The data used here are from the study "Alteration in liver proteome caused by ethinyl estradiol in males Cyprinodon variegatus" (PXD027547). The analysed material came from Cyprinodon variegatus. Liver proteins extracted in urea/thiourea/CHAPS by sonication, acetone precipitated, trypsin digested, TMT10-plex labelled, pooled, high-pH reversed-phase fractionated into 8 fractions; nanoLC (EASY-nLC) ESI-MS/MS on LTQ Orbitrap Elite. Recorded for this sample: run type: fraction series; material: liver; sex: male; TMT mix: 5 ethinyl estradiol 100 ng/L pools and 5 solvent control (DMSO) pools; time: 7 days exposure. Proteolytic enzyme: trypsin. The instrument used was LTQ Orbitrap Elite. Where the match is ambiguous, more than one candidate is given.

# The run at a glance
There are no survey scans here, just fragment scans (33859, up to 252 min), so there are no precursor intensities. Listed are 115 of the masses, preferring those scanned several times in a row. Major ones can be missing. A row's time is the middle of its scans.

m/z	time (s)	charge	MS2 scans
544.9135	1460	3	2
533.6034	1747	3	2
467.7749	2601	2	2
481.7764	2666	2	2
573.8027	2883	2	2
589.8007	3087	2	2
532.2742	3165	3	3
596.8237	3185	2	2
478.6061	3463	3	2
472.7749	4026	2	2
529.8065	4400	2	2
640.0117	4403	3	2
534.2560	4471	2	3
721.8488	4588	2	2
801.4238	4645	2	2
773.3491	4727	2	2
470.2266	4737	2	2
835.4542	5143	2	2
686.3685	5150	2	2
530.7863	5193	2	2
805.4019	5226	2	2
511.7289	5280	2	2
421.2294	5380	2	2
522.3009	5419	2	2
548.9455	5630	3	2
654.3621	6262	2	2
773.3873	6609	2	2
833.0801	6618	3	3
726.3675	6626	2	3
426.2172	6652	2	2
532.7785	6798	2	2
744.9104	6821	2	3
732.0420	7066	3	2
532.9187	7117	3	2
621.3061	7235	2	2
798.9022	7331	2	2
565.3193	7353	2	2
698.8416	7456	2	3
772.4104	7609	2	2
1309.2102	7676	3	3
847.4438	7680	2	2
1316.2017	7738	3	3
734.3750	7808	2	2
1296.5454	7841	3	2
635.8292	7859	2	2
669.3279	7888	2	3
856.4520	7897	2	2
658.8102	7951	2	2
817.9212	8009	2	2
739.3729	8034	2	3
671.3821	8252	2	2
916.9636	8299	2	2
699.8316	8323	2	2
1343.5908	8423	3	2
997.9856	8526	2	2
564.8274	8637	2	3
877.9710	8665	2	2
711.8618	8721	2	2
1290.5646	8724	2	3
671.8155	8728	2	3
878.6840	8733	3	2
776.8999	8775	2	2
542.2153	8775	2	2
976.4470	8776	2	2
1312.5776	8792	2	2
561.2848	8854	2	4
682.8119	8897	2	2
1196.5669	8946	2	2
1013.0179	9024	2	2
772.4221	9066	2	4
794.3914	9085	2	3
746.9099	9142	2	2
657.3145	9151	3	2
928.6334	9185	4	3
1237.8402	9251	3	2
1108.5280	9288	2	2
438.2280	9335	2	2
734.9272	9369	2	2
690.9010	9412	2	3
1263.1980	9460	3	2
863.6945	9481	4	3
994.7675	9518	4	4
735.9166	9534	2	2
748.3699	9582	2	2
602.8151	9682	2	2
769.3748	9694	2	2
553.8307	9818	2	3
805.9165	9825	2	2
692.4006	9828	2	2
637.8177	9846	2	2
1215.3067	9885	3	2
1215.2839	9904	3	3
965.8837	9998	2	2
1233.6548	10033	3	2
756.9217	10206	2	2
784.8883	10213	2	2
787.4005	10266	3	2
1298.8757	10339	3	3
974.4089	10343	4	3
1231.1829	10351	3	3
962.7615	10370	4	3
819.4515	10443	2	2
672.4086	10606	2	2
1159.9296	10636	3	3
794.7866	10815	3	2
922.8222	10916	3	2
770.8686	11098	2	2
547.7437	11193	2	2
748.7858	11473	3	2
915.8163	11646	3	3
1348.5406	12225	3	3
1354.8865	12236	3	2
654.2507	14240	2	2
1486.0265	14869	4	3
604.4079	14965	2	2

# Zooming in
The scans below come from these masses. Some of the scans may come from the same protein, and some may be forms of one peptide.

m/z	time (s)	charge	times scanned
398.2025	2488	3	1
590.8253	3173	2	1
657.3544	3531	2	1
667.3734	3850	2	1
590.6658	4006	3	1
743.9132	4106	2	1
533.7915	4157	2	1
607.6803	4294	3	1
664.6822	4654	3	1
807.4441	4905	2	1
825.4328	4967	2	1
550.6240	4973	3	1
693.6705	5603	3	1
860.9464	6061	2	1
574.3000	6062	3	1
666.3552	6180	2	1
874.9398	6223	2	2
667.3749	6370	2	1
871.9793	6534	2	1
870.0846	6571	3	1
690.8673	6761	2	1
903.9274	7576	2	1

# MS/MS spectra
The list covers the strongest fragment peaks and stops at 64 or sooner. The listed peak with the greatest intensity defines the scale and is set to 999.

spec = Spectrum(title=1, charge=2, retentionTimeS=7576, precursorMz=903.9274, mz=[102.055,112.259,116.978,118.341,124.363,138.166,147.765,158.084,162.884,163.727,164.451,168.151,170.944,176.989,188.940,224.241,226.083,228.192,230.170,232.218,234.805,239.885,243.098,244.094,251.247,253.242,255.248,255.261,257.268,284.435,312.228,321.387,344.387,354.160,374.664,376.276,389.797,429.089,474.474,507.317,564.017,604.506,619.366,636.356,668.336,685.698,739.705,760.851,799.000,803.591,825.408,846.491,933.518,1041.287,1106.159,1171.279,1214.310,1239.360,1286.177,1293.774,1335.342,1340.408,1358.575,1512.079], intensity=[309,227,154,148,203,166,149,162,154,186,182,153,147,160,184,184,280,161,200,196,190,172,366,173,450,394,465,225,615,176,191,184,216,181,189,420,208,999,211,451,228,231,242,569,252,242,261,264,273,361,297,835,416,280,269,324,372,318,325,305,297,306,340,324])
Likeliest peptide: [Acetyl]-AENQEEMSPIEMK[TMT6plex] [0.99]
What each peak is: {"imm(E)": 102.055, "tag ion": 230.170, "b2": 243.098, "y1": 376.276, "y2": 507.317, "y3": 636.356, "y5": 846.491, "y6": 933.518}

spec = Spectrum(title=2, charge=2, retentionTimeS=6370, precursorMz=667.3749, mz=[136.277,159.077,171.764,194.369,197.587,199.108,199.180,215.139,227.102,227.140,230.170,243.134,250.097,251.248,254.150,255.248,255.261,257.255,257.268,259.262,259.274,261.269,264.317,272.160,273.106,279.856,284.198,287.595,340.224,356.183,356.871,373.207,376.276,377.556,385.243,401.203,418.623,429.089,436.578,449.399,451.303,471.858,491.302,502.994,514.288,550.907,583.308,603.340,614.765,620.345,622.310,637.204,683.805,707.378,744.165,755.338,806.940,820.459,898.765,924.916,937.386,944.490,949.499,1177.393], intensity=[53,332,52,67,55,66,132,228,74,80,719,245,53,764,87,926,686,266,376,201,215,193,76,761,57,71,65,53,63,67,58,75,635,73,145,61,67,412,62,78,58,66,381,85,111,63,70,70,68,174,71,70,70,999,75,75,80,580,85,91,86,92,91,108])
Likeliest peptide: TGLLEISEDK[TMT6plex] [0.99]
What each peak is: {"b2": 159.077, "tag ion": 230.170, "b3-18": 254.150, "b3": 272.160, "int GLL": 284.198, "y1": 376.276, "b4": 385.243, "y2": 491.302, "b5": 514.288, "y3": 620.345, "y4": 707.378, "y5": 820.459, "y6": 949.499}

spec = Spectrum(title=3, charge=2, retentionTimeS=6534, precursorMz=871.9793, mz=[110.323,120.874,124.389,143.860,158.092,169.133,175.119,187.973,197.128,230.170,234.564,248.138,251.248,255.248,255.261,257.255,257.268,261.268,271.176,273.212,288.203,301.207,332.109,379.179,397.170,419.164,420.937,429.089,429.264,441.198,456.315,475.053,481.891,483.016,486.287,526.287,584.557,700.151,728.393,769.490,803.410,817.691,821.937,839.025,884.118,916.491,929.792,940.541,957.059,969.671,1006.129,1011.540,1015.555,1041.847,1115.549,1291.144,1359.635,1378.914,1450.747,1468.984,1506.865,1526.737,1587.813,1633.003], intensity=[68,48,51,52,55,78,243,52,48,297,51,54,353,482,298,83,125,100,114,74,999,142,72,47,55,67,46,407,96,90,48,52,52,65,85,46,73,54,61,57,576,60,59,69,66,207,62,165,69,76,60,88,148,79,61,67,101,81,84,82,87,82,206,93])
Likeliest peptide: [TMT6plex]-AQGTTDIVPVEDIR [0.95]
What each peak is: {"y1-17": 158.092, "y1": 175.119, "tag ion": 230.170, "y2-17": 271.176, "a1": 273.212, "y2": 288.203, "b1": 301.207, "b2": 429.264, "int PVED": 441.198, "b3": 486.287, "y6": 728.393, "b6": 803.410, "b7": 916.491, "y8": 940.541, "b8": 1015.555}

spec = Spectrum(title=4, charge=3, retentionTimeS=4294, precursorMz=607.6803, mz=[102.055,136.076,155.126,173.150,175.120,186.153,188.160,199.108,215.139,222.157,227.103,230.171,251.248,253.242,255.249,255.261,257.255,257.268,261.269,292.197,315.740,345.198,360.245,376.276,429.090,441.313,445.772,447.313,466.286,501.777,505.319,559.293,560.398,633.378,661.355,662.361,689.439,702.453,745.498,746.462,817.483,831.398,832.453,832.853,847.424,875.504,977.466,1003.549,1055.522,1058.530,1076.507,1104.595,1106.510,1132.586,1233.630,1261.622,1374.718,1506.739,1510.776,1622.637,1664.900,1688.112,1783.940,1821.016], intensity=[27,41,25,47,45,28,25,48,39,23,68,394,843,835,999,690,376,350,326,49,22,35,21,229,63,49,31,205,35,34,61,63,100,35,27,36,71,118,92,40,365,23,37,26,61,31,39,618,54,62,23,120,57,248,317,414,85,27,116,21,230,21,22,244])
Likeliest peptide: [TMT6plex]-K[TMT6plex]DDADEEIAK[TMT6plex] [0.98]
What each peak is: {"imm(E)": 102.055, "tag ion": 230.171, "y1": 376.276, "y2": 447.313, "y3": 560.398, "y4": 689.439, "b2": 702.453, "b3": 817.483, "b5": 1003.549, "a6": 1104.595, "b6": 1132.586, "a7": 1233.630, "b7": 1261.622, "b8": 1374.718, "prec": 1821.016}

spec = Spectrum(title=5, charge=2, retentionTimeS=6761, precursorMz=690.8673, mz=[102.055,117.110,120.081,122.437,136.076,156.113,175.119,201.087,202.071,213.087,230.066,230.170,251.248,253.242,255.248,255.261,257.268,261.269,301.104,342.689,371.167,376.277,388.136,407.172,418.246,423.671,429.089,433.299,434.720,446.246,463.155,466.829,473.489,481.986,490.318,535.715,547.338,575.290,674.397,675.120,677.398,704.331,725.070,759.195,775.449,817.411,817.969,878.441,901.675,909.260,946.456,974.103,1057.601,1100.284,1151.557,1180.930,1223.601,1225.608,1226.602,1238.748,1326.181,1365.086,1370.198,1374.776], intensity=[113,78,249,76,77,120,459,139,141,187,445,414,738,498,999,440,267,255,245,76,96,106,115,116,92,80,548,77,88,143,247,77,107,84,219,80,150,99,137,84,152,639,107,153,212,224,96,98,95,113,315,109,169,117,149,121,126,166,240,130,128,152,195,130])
Likeliest peptide: [TMT6plex]-SEEEIEFLR [0.98]
What each peak is: {"imm(E)": 102.055, "imm(F)": 120.081, "y1": 175.119, "tag ion": 230.170, "a2": 418.246, "b2": 446.246, "b3": 575.290, "y5": 677.398, "b4": 704.331, "b5": 817.411, "b6": 946.456}

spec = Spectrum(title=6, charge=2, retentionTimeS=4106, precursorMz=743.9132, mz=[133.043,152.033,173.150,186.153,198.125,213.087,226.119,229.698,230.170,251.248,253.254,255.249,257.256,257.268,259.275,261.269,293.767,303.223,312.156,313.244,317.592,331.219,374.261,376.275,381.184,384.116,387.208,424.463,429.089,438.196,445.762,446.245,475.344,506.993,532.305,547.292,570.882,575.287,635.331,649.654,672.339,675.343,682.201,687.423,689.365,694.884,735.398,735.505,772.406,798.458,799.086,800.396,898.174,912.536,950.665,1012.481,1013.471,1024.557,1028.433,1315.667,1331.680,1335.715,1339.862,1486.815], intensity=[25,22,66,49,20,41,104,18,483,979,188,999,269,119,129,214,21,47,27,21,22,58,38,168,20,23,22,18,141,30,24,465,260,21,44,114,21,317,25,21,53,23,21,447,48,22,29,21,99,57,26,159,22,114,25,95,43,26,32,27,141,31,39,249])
Likeliest peptide: [TMT6plex]-TDEPQPDVK[TMT6plex] [0.99]
What each peak is: {"tag ion": 230.170, "a1": 303.223, "int PDV": 312.156, "b1": 331.219, "y1": 376.275, "int PQPD": 438.196, "b2": 446.245, "y2": 475.344, "a3": 547.292, "b3": 575.287, "b4": 672.339, "y4": 687.423, "prec-17(2+)": 735.398, "a5": 772.406, "y5-17": 798.458, "b5": 800.396, "y6": 912.536, "b7": 1012.481, "y7-17": 1024.557, "prec": 1486.815}

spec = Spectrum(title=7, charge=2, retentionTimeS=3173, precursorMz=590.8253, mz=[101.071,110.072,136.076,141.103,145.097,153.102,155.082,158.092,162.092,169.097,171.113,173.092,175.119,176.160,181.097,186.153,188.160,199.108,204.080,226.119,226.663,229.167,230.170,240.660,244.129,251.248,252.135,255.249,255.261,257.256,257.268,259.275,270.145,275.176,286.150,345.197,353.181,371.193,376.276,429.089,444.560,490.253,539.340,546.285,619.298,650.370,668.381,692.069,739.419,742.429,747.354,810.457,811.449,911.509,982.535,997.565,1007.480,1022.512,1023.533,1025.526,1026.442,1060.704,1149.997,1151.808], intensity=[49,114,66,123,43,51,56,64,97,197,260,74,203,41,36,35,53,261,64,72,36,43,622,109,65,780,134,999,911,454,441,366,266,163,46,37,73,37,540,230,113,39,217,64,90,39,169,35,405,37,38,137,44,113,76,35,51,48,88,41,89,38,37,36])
Likeliest peptide: TPATAAEYK[TMT6plex] [0.99]
What each peak is: {"imm(Y)": 136.076, "a2": 171.113, "b2-18": 181.097, "b2": 199.108, "int ATA-18": 226.119, "tag ion": 230.170, "int ATA": 244.129, "b3-18": 252.135, "b3": 270.145, "b4-18": 353.181, "b4": 371.193, "y1": 376.276, "y2": 539.340, "y3-18": 650.370, "y3": 668.381, "y4": 739.419, "y5": 810.457, "y6": 911.509, "y7": 982.535}

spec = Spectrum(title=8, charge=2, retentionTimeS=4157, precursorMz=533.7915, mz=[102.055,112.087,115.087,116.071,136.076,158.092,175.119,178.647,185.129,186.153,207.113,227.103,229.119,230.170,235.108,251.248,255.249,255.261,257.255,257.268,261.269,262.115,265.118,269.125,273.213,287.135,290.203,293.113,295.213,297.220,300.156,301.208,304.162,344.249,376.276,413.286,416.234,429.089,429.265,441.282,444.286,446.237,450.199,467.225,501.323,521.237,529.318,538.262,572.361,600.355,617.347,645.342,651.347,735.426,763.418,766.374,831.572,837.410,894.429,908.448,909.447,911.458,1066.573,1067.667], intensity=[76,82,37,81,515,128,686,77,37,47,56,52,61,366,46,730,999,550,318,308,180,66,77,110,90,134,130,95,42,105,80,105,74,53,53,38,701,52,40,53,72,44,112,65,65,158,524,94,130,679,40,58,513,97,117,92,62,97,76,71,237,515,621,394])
Likeliest peptide: [TMT6plex]-ADLAYER [0.99]
What each peak is: {"imm(E)": 102.055, "imm(R-17)": 112.087, "imm(Y)": 136.076, "y1-17": 158.092, "y1": 175.119, "tag ion": 230.170, "a1": 273.213, "y2-17": 287.135, "int DLA": 300.156, "b1": 301.208, "y2": 304.162, "b2": 416.234, "y3-17": 450.199, "y3": 467.225, "a3": 501.323, "y4-17": 521.237, "b3": 529.318, "y4": 538.262, "a4": 572.361, "b4": 600.355, "y5": 651.347, "a5": 735.426, "b5": 763.418, "y6": 766.374, "prec": 1066.573}

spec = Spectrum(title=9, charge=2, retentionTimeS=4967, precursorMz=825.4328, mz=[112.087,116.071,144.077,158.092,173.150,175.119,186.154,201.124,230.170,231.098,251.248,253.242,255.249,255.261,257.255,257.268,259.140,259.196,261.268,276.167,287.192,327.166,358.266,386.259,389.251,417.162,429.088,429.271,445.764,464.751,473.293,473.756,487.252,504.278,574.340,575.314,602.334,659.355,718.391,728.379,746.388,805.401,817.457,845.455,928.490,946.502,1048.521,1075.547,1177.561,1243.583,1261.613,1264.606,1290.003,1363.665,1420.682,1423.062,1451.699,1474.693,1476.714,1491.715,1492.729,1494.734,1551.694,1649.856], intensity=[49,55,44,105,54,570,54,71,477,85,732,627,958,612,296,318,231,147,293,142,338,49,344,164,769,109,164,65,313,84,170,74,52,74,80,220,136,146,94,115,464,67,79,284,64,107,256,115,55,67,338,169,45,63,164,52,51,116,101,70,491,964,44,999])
Likeliest peptide: [TMT6plex]-GVSEGSVTEADITR [0.99]
What each peak is: {"imm(R-17)": 112.087, "y1-17": 158.092, "y1": 175.119, "tag ion": 230.170, "y2-17": 259.140, "a1": 259.196, "y2": 276.167, "b1": 287.192, "a2": 358.266, "b2": 386.259, "y3": 389.251, "int TEAD": 417.162, "b3": 473.293, "y4-17": 487.252, "y4": 504.278, "a4": 574.340, "y5": 575.314, "b4": 602.334, "b5": 659.355, "a6": 718.391, "b6-18": 728.379, "b6": 746.388, "y7": 805.401, "a7": 817.457, "b7": 845.455, "b8-18": 928.490, "b8": 946.502, "y10": 1048.521, "b9": 1075.547, "y11": 1177.561, "b11": 1261.613, "y12": 1264.606, "y13": 1363.665, "prec": 1649.856}

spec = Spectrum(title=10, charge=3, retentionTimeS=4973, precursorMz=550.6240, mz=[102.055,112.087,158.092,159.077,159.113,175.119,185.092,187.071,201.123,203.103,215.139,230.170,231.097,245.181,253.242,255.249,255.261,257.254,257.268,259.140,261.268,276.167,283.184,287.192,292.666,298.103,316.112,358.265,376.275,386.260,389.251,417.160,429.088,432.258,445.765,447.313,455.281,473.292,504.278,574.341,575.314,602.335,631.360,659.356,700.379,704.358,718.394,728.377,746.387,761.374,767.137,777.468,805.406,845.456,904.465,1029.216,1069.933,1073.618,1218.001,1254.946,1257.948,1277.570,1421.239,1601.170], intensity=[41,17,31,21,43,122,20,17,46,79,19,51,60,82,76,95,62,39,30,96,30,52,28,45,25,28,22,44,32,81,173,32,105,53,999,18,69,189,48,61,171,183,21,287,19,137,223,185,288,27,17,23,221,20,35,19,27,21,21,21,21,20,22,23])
The same neutral mass as scan 9, at another charge and at about the same time. Recurring here: that scan's b6, b7, y1, y2, y3, y4, y5 and y7.
Likeliest peptide: [TMT6plex]-GVSEGSVTEADITR [0.99]
What each peak is: {"imm(E)": 102.055, "imm(R-17)": 112.087, "y1-17": 158.092, "int EG-28": 159.077, "y1": 175.119, "int EG": 187.071, "int VT": 201.123, "int TE-28": 203.103, "int IT": 215.139, "tag ion": 230.170, "int TE": 231.097, "y2-17": 259.140, "y2": 276.167, "b1": 287.192, "int EAD-18": 298.103, "int EAD": 316.112, "a2": 358.265, "b2": 386.260, "y3": 389.251, "int TEAD": 417.160, "b3-18": 455.281, "b3": 473.292, "y4": 504.278, "a4": 574.341, "y5": 575.314, "b4": 602.335, "a5": 631.360, "b5": 659.356, "y6": 704.358, "a6": 718.394, "b6-18": 728.377, "b6": 746.387, "y7": 805.406, "b7": 845.456, "y8": 904.465}

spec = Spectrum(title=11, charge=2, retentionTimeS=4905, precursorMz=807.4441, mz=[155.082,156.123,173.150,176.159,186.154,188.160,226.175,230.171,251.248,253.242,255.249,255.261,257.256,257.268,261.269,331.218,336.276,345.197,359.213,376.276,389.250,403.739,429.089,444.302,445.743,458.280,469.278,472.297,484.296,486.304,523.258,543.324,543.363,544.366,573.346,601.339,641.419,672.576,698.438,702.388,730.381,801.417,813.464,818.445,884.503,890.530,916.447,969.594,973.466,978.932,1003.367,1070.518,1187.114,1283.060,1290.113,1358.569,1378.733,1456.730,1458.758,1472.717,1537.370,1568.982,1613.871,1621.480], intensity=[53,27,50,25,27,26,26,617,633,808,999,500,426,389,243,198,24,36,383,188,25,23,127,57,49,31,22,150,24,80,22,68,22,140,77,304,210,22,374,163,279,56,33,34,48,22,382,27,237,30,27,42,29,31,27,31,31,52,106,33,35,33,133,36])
Likeliest peptide: [TMT6plex]-ELEEADGPPAK[TMT6plex] [0.99]
What each peak is: {"tag ion": 230.171, "a1": 331.218, "b1": 359.213, "y1": 376.276, "a2": 444.302, "b2": 472.297, "y3": 544.366, "a3": 573.346, "b3": 601.339, "y4": 641.419, "y5": 698.438, "a4": 702.388, "b4": 730.381, "b5": 801.417, "y6": 813.464, "y7": 884.503, "b6": 916.447, "b7": 973.466, "b8": 1070.518, "prec": 1613.871}

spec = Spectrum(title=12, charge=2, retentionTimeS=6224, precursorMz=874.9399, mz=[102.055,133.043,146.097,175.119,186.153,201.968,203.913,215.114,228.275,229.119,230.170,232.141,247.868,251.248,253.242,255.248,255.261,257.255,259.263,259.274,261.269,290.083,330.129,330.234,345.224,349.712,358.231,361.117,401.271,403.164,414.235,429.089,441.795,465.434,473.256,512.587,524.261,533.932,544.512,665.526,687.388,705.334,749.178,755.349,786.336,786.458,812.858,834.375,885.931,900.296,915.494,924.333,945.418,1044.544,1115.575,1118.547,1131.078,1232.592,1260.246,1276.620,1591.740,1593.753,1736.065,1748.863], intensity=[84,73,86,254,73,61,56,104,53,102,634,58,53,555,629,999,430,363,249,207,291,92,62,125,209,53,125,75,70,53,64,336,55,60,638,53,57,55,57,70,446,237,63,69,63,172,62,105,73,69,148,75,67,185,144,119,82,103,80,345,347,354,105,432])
Likeliest peptide: [TMT6plex]-QDLTVEEAC[Carbamidomethyl]ELGR [0.99]
What each peak is: {"imm(E)": 102.055, "imm(C(cam))": 133.043, "y1": 175.119, "y2-17": 215.114, "tag ion": 230.170, "y2": 232.141, "int EEA": 330.129, "a1": 330.234, "y3": 345.224, "b1": 358.231, "int EAC[Carbamidomethyl]": 361.117, "int C[Carbamidomethyl]EL": 403.164, "b2": 473.256, "b4": 687.388, "y6": 705.334, "b5": 786.458, "y7": 834.375, "b6": 915.494, "y8-18": 945.418, "b7": 1044.544, "b8": 1115.575, "y11": 1276.620, "prec": 1748.863}

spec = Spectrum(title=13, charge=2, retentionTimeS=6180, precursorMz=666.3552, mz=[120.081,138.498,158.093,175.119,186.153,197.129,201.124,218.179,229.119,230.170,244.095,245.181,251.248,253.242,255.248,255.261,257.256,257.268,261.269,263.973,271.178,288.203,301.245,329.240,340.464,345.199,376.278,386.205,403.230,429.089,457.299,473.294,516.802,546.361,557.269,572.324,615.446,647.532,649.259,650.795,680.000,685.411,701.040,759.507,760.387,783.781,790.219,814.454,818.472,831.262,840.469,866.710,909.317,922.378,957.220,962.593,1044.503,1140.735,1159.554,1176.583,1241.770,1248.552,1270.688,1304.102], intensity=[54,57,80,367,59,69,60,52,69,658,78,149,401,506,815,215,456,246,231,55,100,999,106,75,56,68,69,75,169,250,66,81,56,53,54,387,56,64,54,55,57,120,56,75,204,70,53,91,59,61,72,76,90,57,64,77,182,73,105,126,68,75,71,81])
Likeliest peptide: [TMT6plex]-VGADLEDDIR [0.99]
What each peak is: {"y1-17": 158.093, "y1": 175.119, "tag ion": 230.170, "int GAD": 244.095, "y2-17": 271.178, "y2": 288.203, "a1": 301.245, "b1": 329.240, "y3-17": 386.205, "y3": 403.230, "b3": 457.299, "b4": 572.324, "b5": 685.411, "y6": 760.387, "b6": 814.454, "b8": 1044.503}

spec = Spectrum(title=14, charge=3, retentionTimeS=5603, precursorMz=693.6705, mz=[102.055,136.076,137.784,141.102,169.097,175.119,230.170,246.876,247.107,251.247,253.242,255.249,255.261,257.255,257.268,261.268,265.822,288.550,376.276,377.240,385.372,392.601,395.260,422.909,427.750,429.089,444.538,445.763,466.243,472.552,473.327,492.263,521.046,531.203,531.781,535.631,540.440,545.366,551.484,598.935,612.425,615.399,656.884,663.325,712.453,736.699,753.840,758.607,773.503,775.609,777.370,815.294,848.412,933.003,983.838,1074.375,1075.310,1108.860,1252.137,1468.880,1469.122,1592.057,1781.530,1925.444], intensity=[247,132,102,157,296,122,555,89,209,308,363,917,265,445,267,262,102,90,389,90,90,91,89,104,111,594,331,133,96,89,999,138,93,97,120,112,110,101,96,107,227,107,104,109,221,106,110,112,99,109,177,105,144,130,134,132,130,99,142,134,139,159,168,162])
Likeliest peptide: [TMT6plex]-FDSDNEDDEAPAAPK[TMT6plex] [0.80]
What each peak is: {"imm(E)": 102.055, "tag ion": 230.170, "y1": 376.276, "b1": 377.240, "y2": 473.327, "b2": 492.263, "y4": 615.399, "y5": 712.453}

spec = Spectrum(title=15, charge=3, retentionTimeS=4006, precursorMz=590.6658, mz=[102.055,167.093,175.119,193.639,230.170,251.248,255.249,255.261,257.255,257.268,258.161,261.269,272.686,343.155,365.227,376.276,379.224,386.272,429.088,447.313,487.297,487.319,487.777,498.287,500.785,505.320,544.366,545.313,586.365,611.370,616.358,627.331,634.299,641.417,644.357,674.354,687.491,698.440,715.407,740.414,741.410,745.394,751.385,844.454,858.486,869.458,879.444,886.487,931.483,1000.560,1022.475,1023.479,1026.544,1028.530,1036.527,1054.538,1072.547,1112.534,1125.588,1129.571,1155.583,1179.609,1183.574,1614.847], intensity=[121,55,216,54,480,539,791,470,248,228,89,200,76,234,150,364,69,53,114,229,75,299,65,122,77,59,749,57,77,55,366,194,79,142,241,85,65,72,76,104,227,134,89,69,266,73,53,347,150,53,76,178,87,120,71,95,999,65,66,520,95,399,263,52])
Compared with scan 11, the neutral mass is about 156.10 Da heavier. The peaks in common include that scan's y1, y3, y4 and y5. Shifted by that mass: that scan's b4 to 886.487 (b5 here), b6 to 1072.547 (b7 here), b7 to 1129.571 (b8 here).
Likeliest peptide: [TMT6plex]-RELEEADGPPAK[TMT6plex] [0.99]
What each peak is: {"imm(E)": 102.055, "b1(2+)": 193.639, "tag ion": 230.170, "b2(2+)": 258.161, "y3(2+)": 272.686, "y1": 376.276, "b4(2+)": 379.224, "b1": 386.272, "y2": 447.313, "a2": 487.319, "b2-17": 498.287, "y3": 544.366, "b3-17": 611.370, "y4": 641.417, "y5": 698.440, "b4-17": 740.414, "a5": 858.486, "b5-17": 869.458, "b5": 886.487, "b7-18": 1054.538, "b7": 1072.547, "b8-17": 1112.534, "b8": 1129.571}

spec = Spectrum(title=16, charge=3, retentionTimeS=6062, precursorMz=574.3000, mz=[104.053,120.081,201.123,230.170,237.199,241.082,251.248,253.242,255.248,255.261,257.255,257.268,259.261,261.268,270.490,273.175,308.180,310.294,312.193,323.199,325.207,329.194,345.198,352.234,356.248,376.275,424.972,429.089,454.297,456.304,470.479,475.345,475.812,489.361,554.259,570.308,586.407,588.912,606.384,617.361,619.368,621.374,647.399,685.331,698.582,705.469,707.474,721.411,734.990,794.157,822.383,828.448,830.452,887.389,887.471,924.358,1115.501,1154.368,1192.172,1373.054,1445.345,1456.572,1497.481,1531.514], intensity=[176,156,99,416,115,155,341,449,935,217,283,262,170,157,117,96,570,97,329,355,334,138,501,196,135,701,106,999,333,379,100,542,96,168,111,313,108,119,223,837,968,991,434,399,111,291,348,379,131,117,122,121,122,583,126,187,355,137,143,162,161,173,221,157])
Likeliest peptide: [TMT6plex]-DPQDSDIDMVK[TMT6plex] [0.99]
What each peak is: {"imm(M)": 104.053, "tag ion": 230.170, "b1": 345.198, "y1": 376.275, "y2": 475.345, "b3": 570.308, "y3": 606.384, "b4": 685.331, "y4": 721.411, "b6": 887.389, "b8": 1115.501}

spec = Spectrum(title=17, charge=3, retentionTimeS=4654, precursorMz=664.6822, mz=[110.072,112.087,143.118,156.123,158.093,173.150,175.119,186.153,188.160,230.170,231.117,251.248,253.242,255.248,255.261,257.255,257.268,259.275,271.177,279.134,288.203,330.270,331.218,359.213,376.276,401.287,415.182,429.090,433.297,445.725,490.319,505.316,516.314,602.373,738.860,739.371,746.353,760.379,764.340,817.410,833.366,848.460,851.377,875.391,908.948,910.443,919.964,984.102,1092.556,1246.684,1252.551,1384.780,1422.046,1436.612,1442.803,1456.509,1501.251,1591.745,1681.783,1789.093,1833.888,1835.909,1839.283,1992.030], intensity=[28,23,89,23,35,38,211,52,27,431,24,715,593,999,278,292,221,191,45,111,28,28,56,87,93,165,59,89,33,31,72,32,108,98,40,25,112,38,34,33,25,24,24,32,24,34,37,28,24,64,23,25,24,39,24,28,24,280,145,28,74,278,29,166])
Likeliest peptide: [TMT6plex]-EANSDEK[TMT6plex]EDDILR [0.99]
What each peak is: {"imm(R-17)": 112.087, "y1-17": 158.093, "y1": 175.119, "tag ion": 230.170, "y2-17": 271.177, "y2": 288.203, "a1": 331.218, "b1": 359.213, "y3": 401.287, "y4": 516.314, "b9(2+)": 738.860, "b5": 746.353, "y6": 760.379, "y12(2+)": 817.410, "b6": 875.391, "y8": 1246.684, "b10": 1591.745, "prec": 1992.030}

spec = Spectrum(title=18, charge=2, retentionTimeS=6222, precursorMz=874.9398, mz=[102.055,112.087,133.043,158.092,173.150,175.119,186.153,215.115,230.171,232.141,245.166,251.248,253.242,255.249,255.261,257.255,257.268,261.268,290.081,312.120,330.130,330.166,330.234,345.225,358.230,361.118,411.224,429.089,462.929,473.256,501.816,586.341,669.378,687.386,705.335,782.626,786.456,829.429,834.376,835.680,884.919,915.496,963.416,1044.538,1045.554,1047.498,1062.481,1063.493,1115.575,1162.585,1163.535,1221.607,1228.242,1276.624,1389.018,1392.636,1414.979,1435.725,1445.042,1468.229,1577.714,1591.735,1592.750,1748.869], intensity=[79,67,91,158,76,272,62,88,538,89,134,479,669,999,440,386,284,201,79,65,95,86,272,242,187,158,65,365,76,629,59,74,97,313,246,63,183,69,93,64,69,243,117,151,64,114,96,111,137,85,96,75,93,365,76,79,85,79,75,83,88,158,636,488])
The same precursor as scan 12 and at about the same time. Recurring here: that scan's b7, b8, y1, y2, y3, y6, y7 and y11.
Likeliest peptide: [TMT6plex]-QDLTVEEAC[Carbamidomethyl]ELGR [0.99]
What each peak is: {"imm(E)": 102.055, "imm(R-17)": 112.087, "imm(C(cam))": 133.043, "y1-17": 158.092, "y1": 175.119, "y2-17": 215.115, "tag ion": 230.171, "y2": 232.141, "int EEA-18": 312.120, "int EEA": 330.130, "int DLT": 330.166, "a1": 330.234, "y3": 345.225, "b1": 358.230, "int EAC[Carbamidomethyl]": 361.118, "b2": 473.256, "b3": 586.341, "b4-18": 669.378, "b4": 687.386, "y6": 705.335, "b5": 786.456, "y7": 834.376, "b6": 915.496, "y8": 963.416, "b7": 1044.538, "y9": 1062.481, "y9 iso1": 1063.493, "b8": 1115.575, "y10": 1163.535, "y11": 1276.624, "prec": 1748.869}

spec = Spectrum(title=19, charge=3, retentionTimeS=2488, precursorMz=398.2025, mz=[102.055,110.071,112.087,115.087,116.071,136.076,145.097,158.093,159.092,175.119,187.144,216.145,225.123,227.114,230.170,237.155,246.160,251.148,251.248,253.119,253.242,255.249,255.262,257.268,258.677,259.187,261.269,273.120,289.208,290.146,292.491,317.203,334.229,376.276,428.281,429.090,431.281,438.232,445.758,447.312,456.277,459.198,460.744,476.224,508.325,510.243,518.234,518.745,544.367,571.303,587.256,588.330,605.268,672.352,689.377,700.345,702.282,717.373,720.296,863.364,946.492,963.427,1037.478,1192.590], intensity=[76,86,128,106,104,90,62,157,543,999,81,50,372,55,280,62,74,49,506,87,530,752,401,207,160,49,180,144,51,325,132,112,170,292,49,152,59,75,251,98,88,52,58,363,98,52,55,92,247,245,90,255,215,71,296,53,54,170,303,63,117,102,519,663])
Likeliest peptide: [TMT6plex]-SRDEWDR [0.98]
What each peak is: {"imm(E)": 102.055, "imm(R-17)": 112.087, "y1-17": 158.093, "imm(W)": 159.092, "y1": 175.119, "tag ion": 230.170, "b2(2+)": 237.155, "y2-17": 273.120, "a1": 289.208, "y2": 290.146, "b1": 317.203, "b2-17": 456.277, "y3-17": 459.198, "y3": 476.224, "b3-17": 571.303, "y4-18": 587.256, "b3": 588.330, "y4": 605.268, "a4": 689.377, "b4-17": 700.345, "y5-18": 702.282, "b4": 717.373, "y5": 720.296, "prec": 1192.590}

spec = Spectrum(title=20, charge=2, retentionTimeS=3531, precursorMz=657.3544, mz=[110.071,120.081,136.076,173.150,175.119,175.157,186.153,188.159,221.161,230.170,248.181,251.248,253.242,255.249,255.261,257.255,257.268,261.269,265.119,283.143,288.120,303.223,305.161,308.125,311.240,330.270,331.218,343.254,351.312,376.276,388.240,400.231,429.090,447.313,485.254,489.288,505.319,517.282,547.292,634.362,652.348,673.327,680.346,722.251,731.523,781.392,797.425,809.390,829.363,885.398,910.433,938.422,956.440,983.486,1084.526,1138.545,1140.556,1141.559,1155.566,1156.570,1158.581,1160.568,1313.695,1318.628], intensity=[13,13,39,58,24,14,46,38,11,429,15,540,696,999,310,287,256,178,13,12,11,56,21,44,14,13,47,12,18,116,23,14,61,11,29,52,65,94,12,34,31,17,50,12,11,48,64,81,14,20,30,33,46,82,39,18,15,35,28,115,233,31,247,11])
Likeliest peptide: [TMT6plex]-TGEYEEK[TMT6plex] [0.90]
What each peak is: {"imm(Y)": 136.076, "tag ion": 230.170, "a1": 303.223, "b1": 331.218, "y1": 376.276, "b2": 388.240, "a3": 489.288, "y2": 505.319, "b3": 517.282, "y3": 634.362, "a4": 652.348, "b4": 680.346, "a5": 781.392, "y4": 797.425, "b5": 809.390, "y6": 983.486, "prec": 1313.695}

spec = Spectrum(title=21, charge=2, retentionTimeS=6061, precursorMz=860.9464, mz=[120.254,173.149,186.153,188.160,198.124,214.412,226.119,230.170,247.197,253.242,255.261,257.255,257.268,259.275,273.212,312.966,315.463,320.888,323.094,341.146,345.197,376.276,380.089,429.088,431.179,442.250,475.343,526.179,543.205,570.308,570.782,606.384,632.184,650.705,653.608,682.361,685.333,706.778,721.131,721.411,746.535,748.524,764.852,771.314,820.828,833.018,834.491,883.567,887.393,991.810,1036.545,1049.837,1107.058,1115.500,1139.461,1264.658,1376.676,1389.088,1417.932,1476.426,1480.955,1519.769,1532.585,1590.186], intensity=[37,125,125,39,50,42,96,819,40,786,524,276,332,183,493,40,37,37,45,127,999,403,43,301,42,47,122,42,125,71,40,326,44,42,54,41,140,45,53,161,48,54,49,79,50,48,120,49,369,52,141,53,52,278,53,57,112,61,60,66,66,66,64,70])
The same neutral mass as scan 16, at another charge and at about the same time. Shared peaks include that scan's b3, b4, b6, b8, y1, y2, y3 and y4.
Likeliest peptide: [TMT6plex]-DPQDSDIDMVK[TMT6plex] [0.99]
What each peak is: {"tag ion": 230.170, "int PQD": 341.146, "b1": 345.197, "y1": 376.276, "int DSDI": 431.179, "b2": 442.250, "y2": 475.343, "int PQDSD": 543.205, "b3": 570.308, "y3": 606.384, "b4": 685.333, "y4": 721.411, "y5": 834.491, "b6": 887.393, "y7": 1036.545, "b8": 1115.500, "y10": 1376.676}

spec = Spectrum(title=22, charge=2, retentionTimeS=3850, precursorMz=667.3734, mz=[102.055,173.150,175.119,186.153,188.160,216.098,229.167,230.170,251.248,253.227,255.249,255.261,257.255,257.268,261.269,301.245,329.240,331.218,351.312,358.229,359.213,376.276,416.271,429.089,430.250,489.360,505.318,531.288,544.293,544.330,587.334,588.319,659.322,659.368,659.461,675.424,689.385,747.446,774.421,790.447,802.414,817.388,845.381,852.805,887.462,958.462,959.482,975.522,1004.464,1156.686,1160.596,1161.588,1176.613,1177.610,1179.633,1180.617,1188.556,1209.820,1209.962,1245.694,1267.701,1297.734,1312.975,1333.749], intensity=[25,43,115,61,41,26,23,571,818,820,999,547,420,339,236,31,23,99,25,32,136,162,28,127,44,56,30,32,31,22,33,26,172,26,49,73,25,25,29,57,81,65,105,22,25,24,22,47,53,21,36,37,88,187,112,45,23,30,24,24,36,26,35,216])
Likeliest peptide: [TMT6plex]-EANN[Deamidated]GELK[TMT6plex] [0.75]
What each peak is: {"imm(E)": 102.055, "tag ion": 230.170, "a1": 331.218, "b1": 359.213, "y1": 376.276, "b2": 430.250, "y2": 489.360, "b3": 544.293, "b4": 659.322, "y4": 675.424, "y5": 790.447, "a6": 817.388, "b6": 845.381, "y6-17": 887.462, "b7": 958.462, "y7": 975.522}

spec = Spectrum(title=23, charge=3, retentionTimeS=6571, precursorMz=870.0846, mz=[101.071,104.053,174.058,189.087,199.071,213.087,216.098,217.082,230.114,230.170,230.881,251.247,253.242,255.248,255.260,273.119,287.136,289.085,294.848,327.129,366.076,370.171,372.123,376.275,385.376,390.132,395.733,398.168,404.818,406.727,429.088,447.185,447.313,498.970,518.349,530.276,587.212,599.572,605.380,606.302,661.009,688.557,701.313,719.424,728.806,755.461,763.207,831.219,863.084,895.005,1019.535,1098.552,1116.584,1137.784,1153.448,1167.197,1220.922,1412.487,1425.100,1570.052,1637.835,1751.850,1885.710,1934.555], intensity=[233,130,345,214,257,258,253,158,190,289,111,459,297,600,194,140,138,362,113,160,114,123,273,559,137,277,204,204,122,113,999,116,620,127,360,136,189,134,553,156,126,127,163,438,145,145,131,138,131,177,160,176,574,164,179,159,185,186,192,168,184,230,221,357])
Likeliest peptide: [Acetyl]-MDTQSSQISSSQGLPDGQNSAAK[TMT6plex] [0.90]
What each peak is: {"imm(Q)": 101.071, "imm(M)": 104.053, "b1": 174.058, "int SAA": 230.114, "tag ion": 230.170, "int SQG": 273.119, "b2": 289.085, "b3-18": 372.123, "y1": 376.275, "b3": 390.132, "int PDGQ": 398.168, "y2": 447.313, "y3": 518.349, "b5-18": 587.212, "y4": 605.380, "y5": 719.424, "y8": 1019.535, "y9": 1116.584}

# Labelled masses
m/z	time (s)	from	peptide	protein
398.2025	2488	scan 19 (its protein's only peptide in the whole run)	[TMT6plex]-SRDEWDR	AMP deaminase (A0A3Q2DQ73) (rests on one peptide)
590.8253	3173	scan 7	TPATAAEYK[TMT6plex]	Calnexin (A0A3Q2CM77)
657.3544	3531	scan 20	[TMT6plex]-TGEYEEK[TMT6plex]	Calnexin (A0A3Q2CM77)
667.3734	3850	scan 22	[TMT6plex]-EANN[Deamidated]GELK[TMT6plex] (uncertain)	Small RNA binding exonuclease protection factor La (A0A3Q2EHP2), if the peptide is right
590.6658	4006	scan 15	[TMT6plex]-RELEEADGPPAK[TMT6plex]	Small RNA binding exonuclease protection factor La (A0A3Q2EHP2)
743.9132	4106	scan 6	[TMT6plex]-TDEPQPDVK[TMT6plex]	Calnexin (A0A3Q2CM77)
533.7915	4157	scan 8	[TMT6plex]-ADLAYER	EIF3L
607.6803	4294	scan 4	[TMT6plex]-K[TMT6plex]DDADEEIAK[TMT6plex]	Calnexin (A0A3Q2CM77)
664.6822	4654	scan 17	[TMT6plex]-EANSDEK[TMT6plex]EDDILR	Calnexin (A0A3Q2CM77)
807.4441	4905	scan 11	[TMT6plex]-ELEEADGPPAK[TMT6plex]	Small RNA binding exonuclease protection factor La (A0A3Q2EHP2)
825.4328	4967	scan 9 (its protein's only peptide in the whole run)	[TMT6plex]-GVSEGSVTEADITR	Ubiquinol-cytochrome c reductase core protein 2a (A0A3Q2G269) (rests on one peptide)
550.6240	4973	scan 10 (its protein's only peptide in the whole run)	[TMT6plex]-GVSEGSVTEADITR	Ubiquinol-cytochrome c reductase core protein 2a (A0A3Q2G269) (rests on one peptide)
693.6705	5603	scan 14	[TMT6plex]-FDSDNEDDEAPAAPK[TMT6plex] (uncertain)	Small RNA binding exonuclease protection factor La (A0A3Q2EHP2), if the peptide is right
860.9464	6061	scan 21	[TMT6plex]-DPQDSDIDMVK[TMT6plex]	Vitellogenin domain-containing protein (A0A3Q2C9I7)
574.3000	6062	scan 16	[TMT6plex]-DPQDSDIDMVK[TMT6plex]	Vitellogenin domain-containing protein (A0A3Q2C9I7)
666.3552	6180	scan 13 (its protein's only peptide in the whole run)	[TMT6plex]-VGADLEDDIR	Mitochondrial enolase superfamily member 1 (A0A3Q2DPB8) (rests on one peptide)
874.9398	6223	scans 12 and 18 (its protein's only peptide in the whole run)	[TMT6plex]-QDLTVEEAC[Carbamidomethyl]ELGR	Proteasome subunit beta type-5 (A0A3Q2DTE9) (rests on one peptide)
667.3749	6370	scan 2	TGLLEISEDK[TMT6plex]	Small RNA binding exonuclease protection factor La (A0A3Q2EHP2)
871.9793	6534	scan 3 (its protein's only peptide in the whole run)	[TMT6plex]-AQGTTDIVPVEDIR	trypsin (A0A3Q2G8B8) (rests on one peptide)
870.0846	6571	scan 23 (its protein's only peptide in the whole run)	[Acetyl]-MDTQSSQISSSQGLPDGQNSAAK[TMT6plex]	Reticulon (A0A3Q2D1H2) (rests on one peptide)
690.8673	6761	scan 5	[TMT6plex]-SEEEIEFLR	EIF3L
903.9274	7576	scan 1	[Acetyl]-AENQEEMSPIEMK[TMT6plex]	Small RNA binding exonuclease protection factor La (A0A3Q2EHP2)

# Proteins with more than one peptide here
- Scans 1, 2, 11 and 15: 4 peptides of Small RNA binding exonuclease protection factor La (A0A3Q2EHP2). These scans cover residues 2-14, 75-84 and 381-392 of its 400 residues. Scans 14 and 22 may belong here too.
- Scans 4, 6, 7, 17 and 20: 5 peptides of Calnexin (A0A3Q2CM77). These scans cover residues 104-113, 225-231, 552-560, 562-570 and 609-621 of its 634 residues.
- Scans 5 and 8: 2 peptides of Eukaryotic translation initiation factor 3 subunit L (EIF3L, A0A3Q2C6V5). These scans cover residues 27-33 and 203-211 of its 570 residues.